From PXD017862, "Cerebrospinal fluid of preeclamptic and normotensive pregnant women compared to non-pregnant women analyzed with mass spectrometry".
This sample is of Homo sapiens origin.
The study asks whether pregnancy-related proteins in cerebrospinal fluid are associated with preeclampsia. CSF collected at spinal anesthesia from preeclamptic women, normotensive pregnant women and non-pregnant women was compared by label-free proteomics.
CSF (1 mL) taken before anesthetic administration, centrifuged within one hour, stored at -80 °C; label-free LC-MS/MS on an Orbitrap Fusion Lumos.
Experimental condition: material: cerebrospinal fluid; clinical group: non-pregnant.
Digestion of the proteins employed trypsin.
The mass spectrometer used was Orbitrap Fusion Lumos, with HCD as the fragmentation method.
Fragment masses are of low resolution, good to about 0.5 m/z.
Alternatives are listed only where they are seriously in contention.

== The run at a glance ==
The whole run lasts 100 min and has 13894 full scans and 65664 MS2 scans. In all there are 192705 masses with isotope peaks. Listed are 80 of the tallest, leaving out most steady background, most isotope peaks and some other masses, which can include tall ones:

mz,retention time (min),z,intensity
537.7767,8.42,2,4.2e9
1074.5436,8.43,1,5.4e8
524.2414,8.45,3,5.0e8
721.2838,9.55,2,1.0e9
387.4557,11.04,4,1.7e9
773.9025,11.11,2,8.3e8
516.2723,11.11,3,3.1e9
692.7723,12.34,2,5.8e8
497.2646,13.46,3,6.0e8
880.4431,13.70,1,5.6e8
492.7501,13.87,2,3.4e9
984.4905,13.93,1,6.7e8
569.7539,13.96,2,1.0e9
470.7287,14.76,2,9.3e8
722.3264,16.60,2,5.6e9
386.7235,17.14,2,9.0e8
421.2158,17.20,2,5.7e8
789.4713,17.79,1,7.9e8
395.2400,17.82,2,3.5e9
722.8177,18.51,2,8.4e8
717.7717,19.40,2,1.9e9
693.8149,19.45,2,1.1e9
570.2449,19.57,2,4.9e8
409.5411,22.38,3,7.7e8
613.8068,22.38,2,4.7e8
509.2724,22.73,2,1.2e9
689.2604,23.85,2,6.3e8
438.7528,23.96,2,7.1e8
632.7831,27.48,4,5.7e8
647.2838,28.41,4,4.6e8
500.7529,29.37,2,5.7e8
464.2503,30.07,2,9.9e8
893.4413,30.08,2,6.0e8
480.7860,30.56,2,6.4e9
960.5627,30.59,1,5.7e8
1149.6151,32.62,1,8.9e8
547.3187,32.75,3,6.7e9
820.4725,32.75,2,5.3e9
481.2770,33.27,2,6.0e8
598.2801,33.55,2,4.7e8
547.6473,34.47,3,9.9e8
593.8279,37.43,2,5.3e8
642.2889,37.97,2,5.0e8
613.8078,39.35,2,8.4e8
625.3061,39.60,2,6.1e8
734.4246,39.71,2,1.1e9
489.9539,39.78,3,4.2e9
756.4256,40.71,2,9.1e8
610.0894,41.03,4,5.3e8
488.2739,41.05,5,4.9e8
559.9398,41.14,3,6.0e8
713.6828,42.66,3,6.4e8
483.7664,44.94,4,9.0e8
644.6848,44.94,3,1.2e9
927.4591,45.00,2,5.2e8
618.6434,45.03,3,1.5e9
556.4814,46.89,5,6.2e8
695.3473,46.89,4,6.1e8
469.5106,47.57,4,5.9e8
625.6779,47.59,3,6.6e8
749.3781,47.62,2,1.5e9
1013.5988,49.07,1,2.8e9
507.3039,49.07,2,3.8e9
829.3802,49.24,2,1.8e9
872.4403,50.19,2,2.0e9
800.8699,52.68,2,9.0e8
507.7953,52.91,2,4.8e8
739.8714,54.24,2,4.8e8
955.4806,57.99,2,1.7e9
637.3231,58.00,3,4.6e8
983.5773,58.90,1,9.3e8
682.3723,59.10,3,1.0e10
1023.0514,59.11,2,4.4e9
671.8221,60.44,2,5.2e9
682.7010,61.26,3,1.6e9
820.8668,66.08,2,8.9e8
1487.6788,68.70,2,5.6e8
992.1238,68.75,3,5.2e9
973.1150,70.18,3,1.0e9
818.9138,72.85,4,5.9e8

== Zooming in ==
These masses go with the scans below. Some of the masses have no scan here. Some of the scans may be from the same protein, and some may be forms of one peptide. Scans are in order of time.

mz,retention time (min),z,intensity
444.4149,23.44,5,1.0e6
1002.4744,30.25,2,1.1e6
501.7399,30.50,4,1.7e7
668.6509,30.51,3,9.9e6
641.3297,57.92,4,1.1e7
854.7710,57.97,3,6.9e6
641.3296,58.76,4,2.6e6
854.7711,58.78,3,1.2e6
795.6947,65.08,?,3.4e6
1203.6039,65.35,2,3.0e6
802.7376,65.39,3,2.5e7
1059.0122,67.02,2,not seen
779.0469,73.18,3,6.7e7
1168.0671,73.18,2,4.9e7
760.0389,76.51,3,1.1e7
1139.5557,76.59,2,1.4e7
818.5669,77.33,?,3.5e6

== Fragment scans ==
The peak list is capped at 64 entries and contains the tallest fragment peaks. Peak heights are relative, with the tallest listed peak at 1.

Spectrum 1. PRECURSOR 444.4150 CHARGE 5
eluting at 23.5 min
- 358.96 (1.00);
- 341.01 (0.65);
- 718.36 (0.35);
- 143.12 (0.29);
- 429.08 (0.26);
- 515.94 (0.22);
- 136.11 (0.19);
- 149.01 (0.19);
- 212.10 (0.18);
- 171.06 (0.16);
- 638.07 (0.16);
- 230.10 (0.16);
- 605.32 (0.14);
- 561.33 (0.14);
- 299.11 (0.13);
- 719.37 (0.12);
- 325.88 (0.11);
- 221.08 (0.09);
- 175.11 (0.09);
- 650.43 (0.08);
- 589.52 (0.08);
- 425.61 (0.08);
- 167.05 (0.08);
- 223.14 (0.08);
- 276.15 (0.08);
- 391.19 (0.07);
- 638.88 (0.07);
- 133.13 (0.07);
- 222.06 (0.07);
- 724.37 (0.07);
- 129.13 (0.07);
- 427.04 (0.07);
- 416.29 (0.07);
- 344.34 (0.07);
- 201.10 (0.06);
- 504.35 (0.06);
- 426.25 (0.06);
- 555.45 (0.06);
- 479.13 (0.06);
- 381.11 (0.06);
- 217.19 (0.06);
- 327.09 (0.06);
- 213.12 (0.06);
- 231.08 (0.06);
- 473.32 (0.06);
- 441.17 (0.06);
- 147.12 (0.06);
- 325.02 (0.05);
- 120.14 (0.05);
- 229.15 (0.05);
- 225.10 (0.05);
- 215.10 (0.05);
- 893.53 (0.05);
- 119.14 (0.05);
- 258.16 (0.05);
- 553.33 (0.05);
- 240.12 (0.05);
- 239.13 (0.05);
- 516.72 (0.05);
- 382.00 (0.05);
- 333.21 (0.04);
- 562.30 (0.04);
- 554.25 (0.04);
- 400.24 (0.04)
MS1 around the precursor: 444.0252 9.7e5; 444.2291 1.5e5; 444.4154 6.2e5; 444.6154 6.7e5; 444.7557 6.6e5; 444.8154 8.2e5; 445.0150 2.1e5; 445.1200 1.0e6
Ion assignments: 120.14 (imm. F) | 175.11 (y1) | 212.10 (b2-18) | 221.08 (b4^2) | 230.10 (b2) | 299.11 (a3) | 325.88 (y5^2) | 416.29 (y3) | 425.61 (y10^3) | 441.17 (b4) | 515.94 (y8^2) | 553.33 (y4) | 589.52 (y9^2) | 638.07 (y10^2) | 650.43 (y5) | 718.36 (y11^2) | 893.53 (y7)
Top hit: TQPNLDN(deam)C(cam)PFHDQPHLKR
Estimated confidence: 60%
Alternatives: TQPNLDNC(cam)PFHDQ(deam)PHLKR [20%]; TQPN(deam)LDNC(cam)PFHDQPHLKR [10%]
Same sequence; the site is what is uncertain.

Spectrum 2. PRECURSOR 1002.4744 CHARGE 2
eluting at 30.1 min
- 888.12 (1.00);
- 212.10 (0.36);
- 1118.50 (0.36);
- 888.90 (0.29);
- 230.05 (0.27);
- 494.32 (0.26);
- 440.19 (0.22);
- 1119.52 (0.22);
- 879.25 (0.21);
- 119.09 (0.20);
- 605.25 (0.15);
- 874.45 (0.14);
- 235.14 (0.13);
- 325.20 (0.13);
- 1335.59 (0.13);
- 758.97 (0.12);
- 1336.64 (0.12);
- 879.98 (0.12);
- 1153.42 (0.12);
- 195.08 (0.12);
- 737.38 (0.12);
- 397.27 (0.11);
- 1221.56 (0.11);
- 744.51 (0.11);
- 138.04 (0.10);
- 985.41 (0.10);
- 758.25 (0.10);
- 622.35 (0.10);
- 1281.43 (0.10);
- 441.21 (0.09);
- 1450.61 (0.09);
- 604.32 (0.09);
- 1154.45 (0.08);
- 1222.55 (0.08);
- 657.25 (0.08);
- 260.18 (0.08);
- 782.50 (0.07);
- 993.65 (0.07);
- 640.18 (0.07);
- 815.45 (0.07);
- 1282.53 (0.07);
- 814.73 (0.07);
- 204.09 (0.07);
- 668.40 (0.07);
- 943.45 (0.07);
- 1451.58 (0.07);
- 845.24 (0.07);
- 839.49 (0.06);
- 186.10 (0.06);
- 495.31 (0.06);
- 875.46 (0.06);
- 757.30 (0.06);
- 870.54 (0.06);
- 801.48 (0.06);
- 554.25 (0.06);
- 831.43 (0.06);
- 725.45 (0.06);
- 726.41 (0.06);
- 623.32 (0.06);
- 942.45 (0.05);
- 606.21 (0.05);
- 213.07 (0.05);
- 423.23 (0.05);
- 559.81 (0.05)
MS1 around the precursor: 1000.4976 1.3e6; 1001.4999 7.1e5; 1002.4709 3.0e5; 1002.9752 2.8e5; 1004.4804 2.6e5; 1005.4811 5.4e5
Ion assignments: 212.10 (b2-18) | 230.05 (b2) | 260.18 (y2) | 397.27 (y3) | 423.23 (b4-18) | 441.21 (b4) | 494.32 (y4) | 495.31 (y4 iso1) | 554.25 (b5) | 559.81 (y9^2) | 604.32 (y5-18) | 605.25 (y5-17) | 606.21 (y5-17 iso1) | 622.35 (y5) | 668.40 (y11^2) | 737.38 (y6) | 782.50 (y13^2) | 839.49 (y14^2) | 874.45 (y7) | 875.46 (y7 iso1) | 888.12 (y15^2) | 993.65 (p-18^2) | 1118.50 (y9) | 1119.52 (y9 iso1) | 1221.56 (y10) | 1222.55 (y10 iso1) | 1335.59 (y11) | 1336.64 (y11 iso1) | 1450.61 (y12) | 1451.58 (y12 iso1)
Top hit: TQPNLDNCPFHDQPHLK
Estimated confidence: 99%

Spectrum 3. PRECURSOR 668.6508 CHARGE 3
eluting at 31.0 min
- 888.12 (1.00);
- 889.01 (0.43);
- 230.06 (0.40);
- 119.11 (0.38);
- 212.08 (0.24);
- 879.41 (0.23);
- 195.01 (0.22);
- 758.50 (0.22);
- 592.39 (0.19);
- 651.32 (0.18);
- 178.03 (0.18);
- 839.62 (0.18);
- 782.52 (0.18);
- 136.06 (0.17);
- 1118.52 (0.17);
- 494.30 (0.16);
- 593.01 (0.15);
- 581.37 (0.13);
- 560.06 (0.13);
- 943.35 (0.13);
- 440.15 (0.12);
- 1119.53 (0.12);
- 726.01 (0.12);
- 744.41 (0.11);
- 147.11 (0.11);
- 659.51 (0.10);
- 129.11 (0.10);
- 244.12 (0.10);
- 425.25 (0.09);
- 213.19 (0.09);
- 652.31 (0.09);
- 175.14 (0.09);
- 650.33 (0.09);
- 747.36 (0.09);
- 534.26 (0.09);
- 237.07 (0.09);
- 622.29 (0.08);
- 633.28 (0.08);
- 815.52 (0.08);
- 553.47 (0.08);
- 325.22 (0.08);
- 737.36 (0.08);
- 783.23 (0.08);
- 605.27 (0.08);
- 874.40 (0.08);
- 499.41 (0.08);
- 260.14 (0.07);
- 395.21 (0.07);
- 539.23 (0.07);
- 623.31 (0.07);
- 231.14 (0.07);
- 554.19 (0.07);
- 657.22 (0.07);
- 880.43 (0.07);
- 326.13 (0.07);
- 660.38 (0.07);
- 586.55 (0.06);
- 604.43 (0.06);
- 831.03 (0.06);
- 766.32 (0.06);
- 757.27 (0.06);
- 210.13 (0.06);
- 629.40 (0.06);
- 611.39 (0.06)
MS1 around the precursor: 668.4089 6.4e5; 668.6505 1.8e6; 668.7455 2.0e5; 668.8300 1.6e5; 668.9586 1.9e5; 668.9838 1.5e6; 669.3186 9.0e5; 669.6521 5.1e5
Same neutral mass as scan 2, in a different charge state. Shared peaks include scan 2's y4, y5, y6, y7, y9, y13^2, y14^2 and y15^2.
Ion assignments: 129.11 (y1-18) | 147.11 (y1) | 212.08 (b2-18) | 230.06 (b2) | 260.14 (y2) | 494.30 (y4) | 554.19 (b5) | 560.06 (y9^2 or y14^3) | 592.39 (y15^3) | 604.43 (y5-18) | 605.27 (y5-17) | 611.39 (y10^2) | 622.29 (y5) | 651.32 (b6-18) | 659.51 (y11-18^2) | 726.01 (y12^2) | 737.36 (y6) | 766.32 (b7-17) | 782.52 (y13^2) | 783.23 (b7) | 839.62 (y14^2) | 874.40 (y7) | 888.12 (y15^2) | 1118.52 (y9) | 1119.53 (y9 iso1)
Top hit: TQPNLDNCPFHDQPHLK
Estimated confidence: 99%

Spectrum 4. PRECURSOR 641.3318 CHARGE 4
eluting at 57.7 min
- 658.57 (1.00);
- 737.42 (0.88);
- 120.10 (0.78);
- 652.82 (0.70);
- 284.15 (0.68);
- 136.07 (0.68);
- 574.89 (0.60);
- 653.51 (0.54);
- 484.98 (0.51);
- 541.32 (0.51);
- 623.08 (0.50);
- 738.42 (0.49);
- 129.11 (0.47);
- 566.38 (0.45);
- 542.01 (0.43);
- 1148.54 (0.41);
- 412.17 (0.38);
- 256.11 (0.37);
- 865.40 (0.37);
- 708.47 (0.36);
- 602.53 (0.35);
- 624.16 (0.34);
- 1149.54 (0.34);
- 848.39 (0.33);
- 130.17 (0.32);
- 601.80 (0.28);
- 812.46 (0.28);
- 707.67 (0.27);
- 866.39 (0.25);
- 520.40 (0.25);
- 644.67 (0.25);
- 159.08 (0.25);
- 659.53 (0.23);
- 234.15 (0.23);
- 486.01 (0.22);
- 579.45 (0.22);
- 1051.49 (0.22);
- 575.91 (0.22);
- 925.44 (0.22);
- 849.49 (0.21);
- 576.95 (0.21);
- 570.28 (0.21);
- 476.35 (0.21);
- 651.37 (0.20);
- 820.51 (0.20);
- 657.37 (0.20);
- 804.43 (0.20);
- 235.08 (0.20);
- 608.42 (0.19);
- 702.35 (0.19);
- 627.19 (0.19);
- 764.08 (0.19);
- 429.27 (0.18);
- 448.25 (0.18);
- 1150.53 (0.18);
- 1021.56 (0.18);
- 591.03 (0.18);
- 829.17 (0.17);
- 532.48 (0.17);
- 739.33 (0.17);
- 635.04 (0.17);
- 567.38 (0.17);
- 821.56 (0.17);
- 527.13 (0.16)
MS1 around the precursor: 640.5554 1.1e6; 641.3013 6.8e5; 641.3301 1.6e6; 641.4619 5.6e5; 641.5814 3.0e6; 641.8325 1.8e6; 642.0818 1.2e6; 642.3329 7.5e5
Ion assignments: 120.10 (imm. F) | 129.11 (a1 or y1-18) | 136.07 (imm. Y) | 159.08 (imm. W) | 234.15 (y2) | 448.25 (y4) | 484.98 (b8^2) | 541.32 (b9^2) | 574.89 (y10^2) | 579.45 (y5) | 623.08 (b10^2) | 658.57 (b11^2) | 707.67 (b12^2) | 737.42 (y7) | 738.42 (y7 iso1) | 812.46 (a7) | 865.40 (y8) | 866.39 (y8 iso1) | 1021.56 (y18-18^2) | 1051.49 (y9) | 1148.54 (y10) | 1149.54 (y10 iso1)
Top hit: RKAFCSFQIYAVPWQGTMTLSK
Estimated confidence: 99%

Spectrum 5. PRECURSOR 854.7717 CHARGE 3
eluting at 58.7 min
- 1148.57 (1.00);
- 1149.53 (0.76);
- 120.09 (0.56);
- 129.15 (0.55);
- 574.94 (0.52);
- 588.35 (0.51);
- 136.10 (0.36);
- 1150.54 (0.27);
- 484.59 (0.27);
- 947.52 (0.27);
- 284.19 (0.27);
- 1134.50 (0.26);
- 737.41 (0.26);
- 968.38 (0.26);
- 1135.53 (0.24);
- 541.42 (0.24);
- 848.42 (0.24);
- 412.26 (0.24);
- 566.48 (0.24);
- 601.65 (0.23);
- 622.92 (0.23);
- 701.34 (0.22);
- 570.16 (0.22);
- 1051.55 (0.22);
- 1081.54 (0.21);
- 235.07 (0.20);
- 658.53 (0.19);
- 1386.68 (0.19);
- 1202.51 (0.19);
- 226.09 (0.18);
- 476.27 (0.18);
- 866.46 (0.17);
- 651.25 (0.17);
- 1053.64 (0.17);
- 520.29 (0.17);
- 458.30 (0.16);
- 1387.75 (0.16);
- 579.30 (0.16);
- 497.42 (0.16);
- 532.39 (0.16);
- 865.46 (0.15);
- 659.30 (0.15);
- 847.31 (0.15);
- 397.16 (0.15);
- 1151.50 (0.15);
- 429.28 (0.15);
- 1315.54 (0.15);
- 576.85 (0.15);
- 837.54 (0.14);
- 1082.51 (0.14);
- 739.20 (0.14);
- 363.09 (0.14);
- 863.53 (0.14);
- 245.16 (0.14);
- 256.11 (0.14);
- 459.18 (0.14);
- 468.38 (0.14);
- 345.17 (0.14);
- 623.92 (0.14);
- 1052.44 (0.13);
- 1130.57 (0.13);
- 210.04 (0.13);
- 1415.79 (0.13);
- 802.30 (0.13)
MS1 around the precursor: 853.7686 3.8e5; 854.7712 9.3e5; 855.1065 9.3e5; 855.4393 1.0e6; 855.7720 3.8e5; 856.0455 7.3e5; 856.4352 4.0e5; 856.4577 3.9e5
Same neutral mass as scan 4, in a different charge state. Recurring here: scan 4's b10^2, b11^2, y5, y7, y8, y9, y10 and y10^2.
Ion assignments: 120.09 (imm. F) | 129.15 (a1) | 136.10 (imm. Y) | 541.42 (b9^2) | 574.94 (y10^2) | 579.30 (y5) | 588.35 (b5-18) | 622.92 (b10^2) | 658.53 (b11^2) | 737.41 (y7) | 848.42 (y8-17) | 865.46 (y8) | 968.38 (b8) | 1051.55 (y9) | 1052.44 (y9 iso1) | 1081.54 (b9) | 1082.51 (b9 iso1) | 1130.57 (y10-18 or y20-18^2) | 1148.57 (y10) | 1149.53 (y10 iso1) | 1315.54 (b11)
Top hit: RKAFCSFQIYAVPWQGTMTLSK
Estimated confidence: 90%

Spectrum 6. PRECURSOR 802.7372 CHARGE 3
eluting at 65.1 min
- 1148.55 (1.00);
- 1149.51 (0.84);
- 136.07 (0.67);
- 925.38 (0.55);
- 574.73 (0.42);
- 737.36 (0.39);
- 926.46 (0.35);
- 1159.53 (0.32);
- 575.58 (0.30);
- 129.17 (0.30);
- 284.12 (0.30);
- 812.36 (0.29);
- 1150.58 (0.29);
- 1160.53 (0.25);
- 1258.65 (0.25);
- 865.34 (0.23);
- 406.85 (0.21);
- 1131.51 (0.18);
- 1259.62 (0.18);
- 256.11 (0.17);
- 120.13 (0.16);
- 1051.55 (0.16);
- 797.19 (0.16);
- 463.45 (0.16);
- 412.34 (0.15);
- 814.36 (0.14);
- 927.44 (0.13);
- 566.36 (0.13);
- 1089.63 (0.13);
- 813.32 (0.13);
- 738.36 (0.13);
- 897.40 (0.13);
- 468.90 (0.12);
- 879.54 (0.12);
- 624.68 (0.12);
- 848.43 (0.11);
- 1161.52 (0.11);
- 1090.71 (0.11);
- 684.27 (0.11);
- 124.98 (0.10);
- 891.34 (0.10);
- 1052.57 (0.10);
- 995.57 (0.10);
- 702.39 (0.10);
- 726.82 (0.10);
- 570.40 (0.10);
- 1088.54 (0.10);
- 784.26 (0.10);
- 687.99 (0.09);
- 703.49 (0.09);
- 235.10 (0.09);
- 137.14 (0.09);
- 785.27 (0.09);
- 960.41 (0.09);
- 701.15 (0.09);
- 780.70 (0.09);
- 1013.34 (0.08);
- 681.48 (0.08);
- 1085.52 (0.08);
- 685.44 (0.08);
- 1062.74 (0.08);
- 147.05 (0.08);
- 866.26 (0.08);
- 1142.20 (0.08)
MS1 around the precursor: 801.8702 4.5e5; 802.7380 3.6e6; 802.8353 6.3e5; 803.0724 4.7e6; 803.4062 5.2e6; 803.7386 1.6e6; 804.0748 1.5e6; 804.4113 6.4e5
Relative to scan 5, this peptide measures about 156.10 Da lighter. The peaks in common include scan 5's y7, y8, y9, y10 and y10^2. Moved by the same mass, divided by the ion's charge: scan 5's b8 to 812.36 (b7 here), b9 to 925.38 (b8 here), b9^2 to 463.45 (b8^2 here), b11 to 1159.53 (b10 here).
Ion assignments: 120.13 (imm. F) | 129.17 (y1-18) | 136.07 (imm. Y) | 147.05 (y1) | 406.85 (b7^2) | 463.45 (b8^2) | 574.73 (y10^2) | 684.27 (b6) | 737.36 (y7) | 738.36 (y7 iso1) | 812.36 (b7) | 813.32 (b7 iso1) | 848.43 (y8-17) | 865.34 (y8) | 866.26 (y8 iso1) | 897.40 (a8) | 925.38 (b8) | 926.46 (b8 iso1) | 1051.55 (y9) | 1052.57 (y9 iso1) | 1088.54 (b9) | 1148.55 (y10) | 1149.51 (y10 iso1) | 1159.53 (b10) | 1160.53 (b10 iso1) | 1258.65 (b11) | 1259.62 (b11 iso1)
Top hit: KAFCSFQIYAVPWQGTMTLSK
Estimated confidence: 99%

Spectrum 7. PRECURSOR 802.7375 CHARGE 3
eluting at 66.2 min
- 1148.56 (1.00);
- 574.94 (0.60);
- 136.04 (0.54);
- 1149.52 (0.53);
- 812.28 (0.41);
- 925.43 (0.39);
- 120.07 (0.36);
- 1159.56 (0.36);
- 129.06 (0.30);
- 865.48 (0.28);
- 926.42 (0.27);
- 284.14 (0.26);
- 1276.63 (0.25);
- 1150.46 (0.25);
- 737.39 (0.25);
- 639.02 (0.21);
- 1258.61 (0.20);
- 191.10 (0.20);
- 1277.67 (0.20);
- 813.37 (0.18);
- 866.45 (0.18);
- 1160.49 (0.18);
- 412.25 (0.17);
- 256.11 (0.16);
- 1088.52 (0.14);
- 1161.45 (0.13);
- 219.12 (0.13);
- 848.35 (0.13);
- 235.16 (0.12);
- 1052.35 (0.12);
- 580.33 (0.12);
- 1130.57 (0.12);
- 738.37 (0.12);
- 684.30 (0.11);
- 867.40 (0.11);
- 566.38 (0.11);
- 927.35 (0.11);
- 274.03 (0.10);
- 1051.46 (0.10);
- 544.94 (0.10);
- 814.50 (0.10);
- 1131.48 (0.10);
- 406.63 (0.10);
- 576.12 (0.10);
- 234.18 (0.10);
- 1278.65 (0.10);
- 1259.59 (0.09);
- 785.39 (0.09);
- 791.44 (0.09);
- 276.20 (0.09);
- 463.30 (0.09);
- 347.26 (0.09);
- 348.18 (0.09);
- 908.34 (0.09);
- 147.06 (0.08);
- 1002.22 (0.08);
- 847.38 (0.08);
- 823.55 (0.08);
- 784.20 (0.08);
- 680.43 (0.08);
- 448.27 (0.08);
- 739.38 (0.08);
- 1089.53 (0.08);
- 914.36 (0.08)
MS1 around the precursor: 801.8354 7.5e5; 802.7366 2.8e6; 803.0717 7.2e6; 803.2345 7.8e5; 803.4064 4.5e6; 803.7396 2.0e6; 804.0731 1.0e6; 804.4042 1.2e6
The same precursor as scan 6. Shared peaks include scan 6's b10, b11, y1, y7, y8, y9, y10 and y10^2.
Ion assignments: 120.07 (imm. F) | 129.06 (y1-18) | 136.04 (imm. Y) | 147.06 (y1) | 234.18 (y2) | 347.26 (y3) | 406.63 (b7^2) | 448.27 (y4) | 463.30 (b8^2) | 544.94 (b9^2) | 574.94 (y10^2) | 580.33 (b10^2) | 680.43 (y6) | 684.30 (b6) | 737.39 (y7) | 738.37 (y7 iso1) | 812.28 (b7) | 813.37 (b7 iso1) | 847.38 (y8-18) | 865.48 (y8) | 866.45 (y8 iso1) | 914.36 (b16^2) | 925.43 (b8) | 926.42 (b8 iso1) | 1051.46 (y9) | 1088.52 (b9) | 1089.53 (b9 iso1) | 1148.56 (y10) | 1149.52 (y10 iso1) | 1159.56 (b10) | 1160.49 (b10 iso1) | 1258.61 (b11) | 1259.59 (b11 iso1)
Top hit: KAFCSFQIYAVPWQGTMTLSK
Estimated confidence: 99%

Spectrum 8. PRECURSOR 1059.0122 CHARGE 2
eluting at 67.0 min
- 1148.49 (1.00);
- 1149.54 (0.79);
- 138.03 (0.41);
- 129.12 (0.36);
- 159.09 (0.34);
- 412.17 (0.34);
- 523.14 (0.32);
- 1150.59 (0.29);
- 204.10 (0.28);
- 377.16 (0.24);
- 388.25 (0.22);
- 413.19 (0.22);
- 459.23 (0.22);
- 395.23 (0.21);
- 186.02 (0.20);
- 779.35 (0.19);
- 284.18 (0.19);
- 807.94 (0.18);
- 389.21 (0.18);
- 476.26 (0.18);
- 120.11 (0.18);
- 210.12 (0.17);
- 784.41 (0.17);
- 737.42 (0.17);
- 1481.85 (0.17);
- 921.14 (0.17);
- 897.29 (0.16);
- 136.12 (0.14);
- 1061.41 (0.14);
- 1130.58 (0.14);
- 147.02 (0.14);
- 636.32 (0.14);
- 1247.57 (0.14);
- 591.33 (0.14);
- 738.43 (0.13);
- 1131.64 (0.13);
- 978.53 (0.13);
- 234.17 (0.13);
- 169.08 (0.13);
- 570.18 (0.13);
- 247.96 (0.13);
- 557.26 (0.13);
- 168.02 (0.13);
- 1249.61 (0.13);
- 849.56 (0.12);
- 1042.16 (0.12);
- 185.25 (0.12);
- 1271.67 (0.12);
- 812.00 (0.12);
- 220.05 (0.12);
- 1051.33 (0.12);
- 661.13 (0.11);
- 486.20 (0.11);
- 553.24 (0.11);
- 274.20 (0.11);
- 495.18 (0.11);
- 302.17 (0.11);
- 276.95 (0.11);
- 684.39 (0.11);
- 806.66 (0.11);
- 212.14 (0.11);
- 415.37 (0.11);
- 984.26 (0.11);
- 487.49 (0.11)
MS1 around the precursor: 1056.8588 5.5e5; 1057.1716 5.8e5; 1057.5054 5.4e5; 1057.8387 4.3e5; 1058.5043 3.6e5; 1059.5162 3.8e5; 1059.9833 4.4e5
Relative to scan 6, this peptide measures about 289.18 Da lighter. Shared peaks include scan 6's y1, y7, y9 and y10. Shifted by that mass: that scan's b6 to 395.23 (b3 here), b7 to 523.14 (b4 here), b8 to 636.32 (b5 here).
Ion assignments: 120.11 (imm. F) | 129.12 (y1-18) | 136.12 (imm. Y) | 147.02 (y1) | 159.09 (imm. W) | 220.05 (a2) | 234.17 (y2) | 247.96 (b2) | 377.16 (b3-18) | 395.23 (b3) | 495.18 (a4) | 523.14 (b4) | 636.32 (b5) | 737.42 (y7) | 1051.33 (y9) | 1130.58 (y10-18) | 1148.49 (y10) | 1149.54 (y10 iso1) | 1247.57 (y11) | 1481.85 (y13)
Top hit: C(cam)SFQIYAVPWQGTMTLSK
Estimated confidence: 99%

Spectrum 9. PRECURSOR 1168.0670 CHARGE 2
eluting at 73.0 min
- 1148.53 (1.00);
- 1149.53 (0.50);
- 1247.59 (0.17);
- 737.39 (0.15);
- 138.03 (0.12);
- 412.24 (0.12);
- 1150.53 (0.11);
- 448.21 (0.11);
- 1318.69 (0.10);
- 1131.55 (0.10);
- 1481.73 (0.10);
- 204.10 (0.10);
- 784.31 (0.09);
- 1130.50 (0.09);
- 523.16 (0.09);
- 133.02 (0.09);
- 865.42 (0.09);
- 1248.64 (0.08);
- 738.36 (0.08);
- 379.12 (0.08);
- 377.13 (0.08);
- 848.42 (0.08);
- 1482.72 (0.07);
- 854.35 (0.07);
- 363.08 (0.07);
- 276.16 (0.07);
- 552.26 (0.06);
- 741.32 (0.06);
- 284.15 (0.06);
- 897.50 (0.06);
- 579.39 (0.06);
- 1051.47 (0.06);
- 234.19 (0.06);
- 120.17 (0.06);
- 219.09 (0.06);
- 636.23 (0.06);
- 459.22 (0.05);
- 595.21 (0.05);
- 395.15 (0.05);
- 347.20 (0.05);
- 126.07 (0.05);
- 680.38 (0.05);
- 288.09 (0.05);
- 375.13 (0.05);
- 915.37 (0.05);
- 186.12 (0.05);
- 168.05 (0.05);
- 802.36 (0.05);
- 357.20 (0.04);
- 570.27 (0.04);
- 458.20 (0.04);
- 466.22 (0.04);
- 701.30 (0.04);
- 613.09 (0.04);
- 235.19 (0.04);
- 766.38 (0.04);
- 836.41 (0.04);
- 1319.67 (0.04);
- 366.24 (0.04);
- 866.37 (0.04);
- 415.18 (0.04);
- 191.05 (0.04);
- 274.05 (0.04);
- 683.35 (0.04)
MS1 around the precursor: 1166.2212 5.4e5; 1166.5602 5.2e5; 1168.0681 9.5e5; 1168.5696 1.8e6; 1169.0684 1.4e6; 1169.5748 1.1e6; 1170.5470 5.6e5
Compared with scan 6, this peptide measures about 71.07 Da lighter. Shared peaks include that scan's y7, y8, y9 and y10. Moved by the same mass: that scan's b6 to 613.09 (b5 here), b7 to 741.32 (b6 here), b8 to 854.35 (b7 here).
Ion assignments: 120.17 (imm. F) | 191.05 (a2) | 219.09 (b2) | 234.19 (y2) | 347.20 (y3) | 379.12 (b3) | 448.21 (y4) | 466.22 (b4) | 579.39 (y5) | 595.21 (b5-18) | 613.09 (b5) | 680.38 (y6) | 737.39 (y7) | 738.36 (y7 iso1) | 741.32 (b6) | 836.41 (b7-18) | 848.42 (y8-17) | 854.35 (b7) | 865.42 (y8) | 866.37 (y8 iso1) | 1051.47 (y9) | 1130.50 (y10-18) | 1131.55 (y10-17) | 1148.53 (y10) | 1149.53 (y10 iso1) | 1247.59 (y11) | 1248.64 (y11 iso1) | 1318.69 (y12) | 1319.67 (y12 iso1) | 1481.73 (y13) | 1482.72 (y13 iso1)
Top hit: AFC(cam)SFQIYAVPWQGTMTLSK
Estimated confidence: 99%

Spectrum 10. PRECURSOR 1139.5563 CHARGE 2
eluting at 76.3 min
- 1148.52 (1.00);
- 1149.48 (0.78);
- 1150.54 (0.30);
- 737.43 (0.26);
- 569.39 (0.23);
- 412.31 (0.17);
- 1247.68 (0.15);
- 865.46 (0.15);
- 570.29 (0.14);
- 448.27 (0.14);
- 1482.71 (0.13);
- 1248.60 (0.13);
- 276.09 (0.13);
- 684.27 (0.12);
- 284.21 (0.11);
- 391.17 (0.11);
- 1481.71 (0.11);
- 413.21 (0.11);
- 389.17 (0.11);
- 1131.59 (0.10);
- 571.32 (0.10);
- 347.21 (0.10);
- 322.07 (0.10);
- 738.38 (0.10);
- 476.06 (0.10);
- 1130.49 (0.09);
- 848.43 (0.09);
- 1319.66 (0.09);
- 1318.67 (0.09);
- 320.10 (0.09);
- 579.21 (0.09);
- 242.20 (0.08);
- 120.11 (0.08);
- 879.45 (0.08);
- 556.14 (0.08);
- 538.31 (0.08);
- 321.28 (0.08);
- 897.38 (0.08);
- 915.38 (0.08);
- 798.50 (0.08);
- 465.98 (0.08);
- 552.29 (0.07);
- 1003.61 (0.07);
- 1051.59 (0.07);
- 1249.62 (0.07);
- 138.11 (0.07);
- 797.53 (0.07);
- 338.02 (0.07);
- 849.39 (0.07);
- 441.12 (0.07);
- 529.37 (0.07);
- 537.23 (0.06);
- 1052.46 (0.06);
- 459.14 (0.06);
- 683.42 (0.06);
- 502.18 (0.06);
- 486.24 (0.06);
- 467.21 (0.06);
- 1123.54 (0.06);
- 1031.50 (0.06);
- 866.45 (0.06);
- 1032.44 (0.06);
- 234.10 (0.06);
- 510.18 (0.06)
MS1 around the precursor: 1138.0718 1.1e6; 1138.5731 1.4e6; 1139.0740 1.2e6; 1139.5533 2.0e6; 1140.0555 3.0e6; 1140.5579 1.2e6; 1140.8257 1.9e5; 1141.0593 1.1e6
Relative to scan 9, the neutral mass is about 57.02 Da lighter. The peaks in common include scan 9's y5, y7, y8, y9, y10, y11, y12 and y13. Moved by the same mass: scan 9's b3 to 322.07, b5 to 556.14, b6 to 684.27, b7 to 797.53.
Ion assignments: 120.11 (imm. F) | 234.10 (y2) | 322.07 (b3) | 347.21 (y3) | 391.17 (b4-18) | 448.27 (y4) | 538.31 (b5-18) | 556.14 (b5) | 579.21 (y5) | 684.27 (b6) | 737.43 (y7) | 738.38 (y7 iso1) | 797.53 (b7) | 848.43 (y8-17) | 865.46 (y8) | 866.45 (y8 iso1) | 1031.50 (b9) | 1051.59 (y9) | 1130.49 (b10) | 1131.59 (y10-17) | 1148.52 (y10) | 1149.48 (y10 iso1) | 1247.68 (y11) | 1248.60 (y11 iso1) | 1318.67 (y12) | 1319.66 (y12 iso1) | 1481.71 (y13)
Top hit: AFCSFQIYAVPWQGTMTLSK
Estimated confidence: 99%

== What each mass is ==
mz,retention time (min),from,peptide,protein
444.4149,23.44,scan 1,TQPNLDN(deam)C(cam)PFHDQPHLKR (site uncertain),CST3
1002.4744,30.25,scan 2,TQPNLDNCPFHDQPHLK,CST3
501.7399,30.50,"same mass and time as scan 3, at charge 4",TQPNLDNCPFHDQPHLK,CST3
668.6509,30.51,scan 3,TQPNLDNCPFHDQPHLK,CST3
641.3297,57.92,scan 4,RKAFCSFQIYAVPWQGTMTLSK,CST3
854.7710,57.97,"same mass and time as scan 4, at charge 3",RKAFCSFQIYAVPWQGTMTLSK,CST3
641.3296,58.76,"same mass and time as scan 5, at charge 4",RKAFCSFQIYAVPWQGTMTLSK,CST3
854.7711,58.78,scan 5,RKAFCSFQIYAVPWQGTMTLSK,CST3
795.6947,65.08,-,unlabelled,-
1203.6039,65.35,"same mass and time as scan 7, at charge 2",KAFCSFQIYAVPWQGTMTLSK,CST3
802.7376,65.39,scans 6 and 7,KAFCSFQIYAVPWQGTMTLSK,CST3
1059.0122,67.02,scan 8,C(cam)SFQIYAVPWQGTMTLSK,CST3
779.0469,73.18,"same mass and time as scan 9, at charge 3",AFC(cam)SFQIYAVPWQGTMTLSK,CST3
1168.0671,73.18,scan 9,AFC(cam)SFQIYAVPWQGTMTLSK,CST3
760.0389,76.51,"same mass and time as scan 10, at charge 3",AFCSFQIYAVPWQGTMTLSK,CST3
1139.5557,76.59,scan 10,AFCSFQIYAVPWQGTMTLSK,CST3
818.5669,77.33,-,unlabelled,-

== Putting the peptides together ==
- Scans 1, 2, 3, 4, 5, 6, 7, 8, 9 and 10: 6 peptides of Cystatin-C (CST3, P01034). These scans cover residues 102-140 of its 146 residues.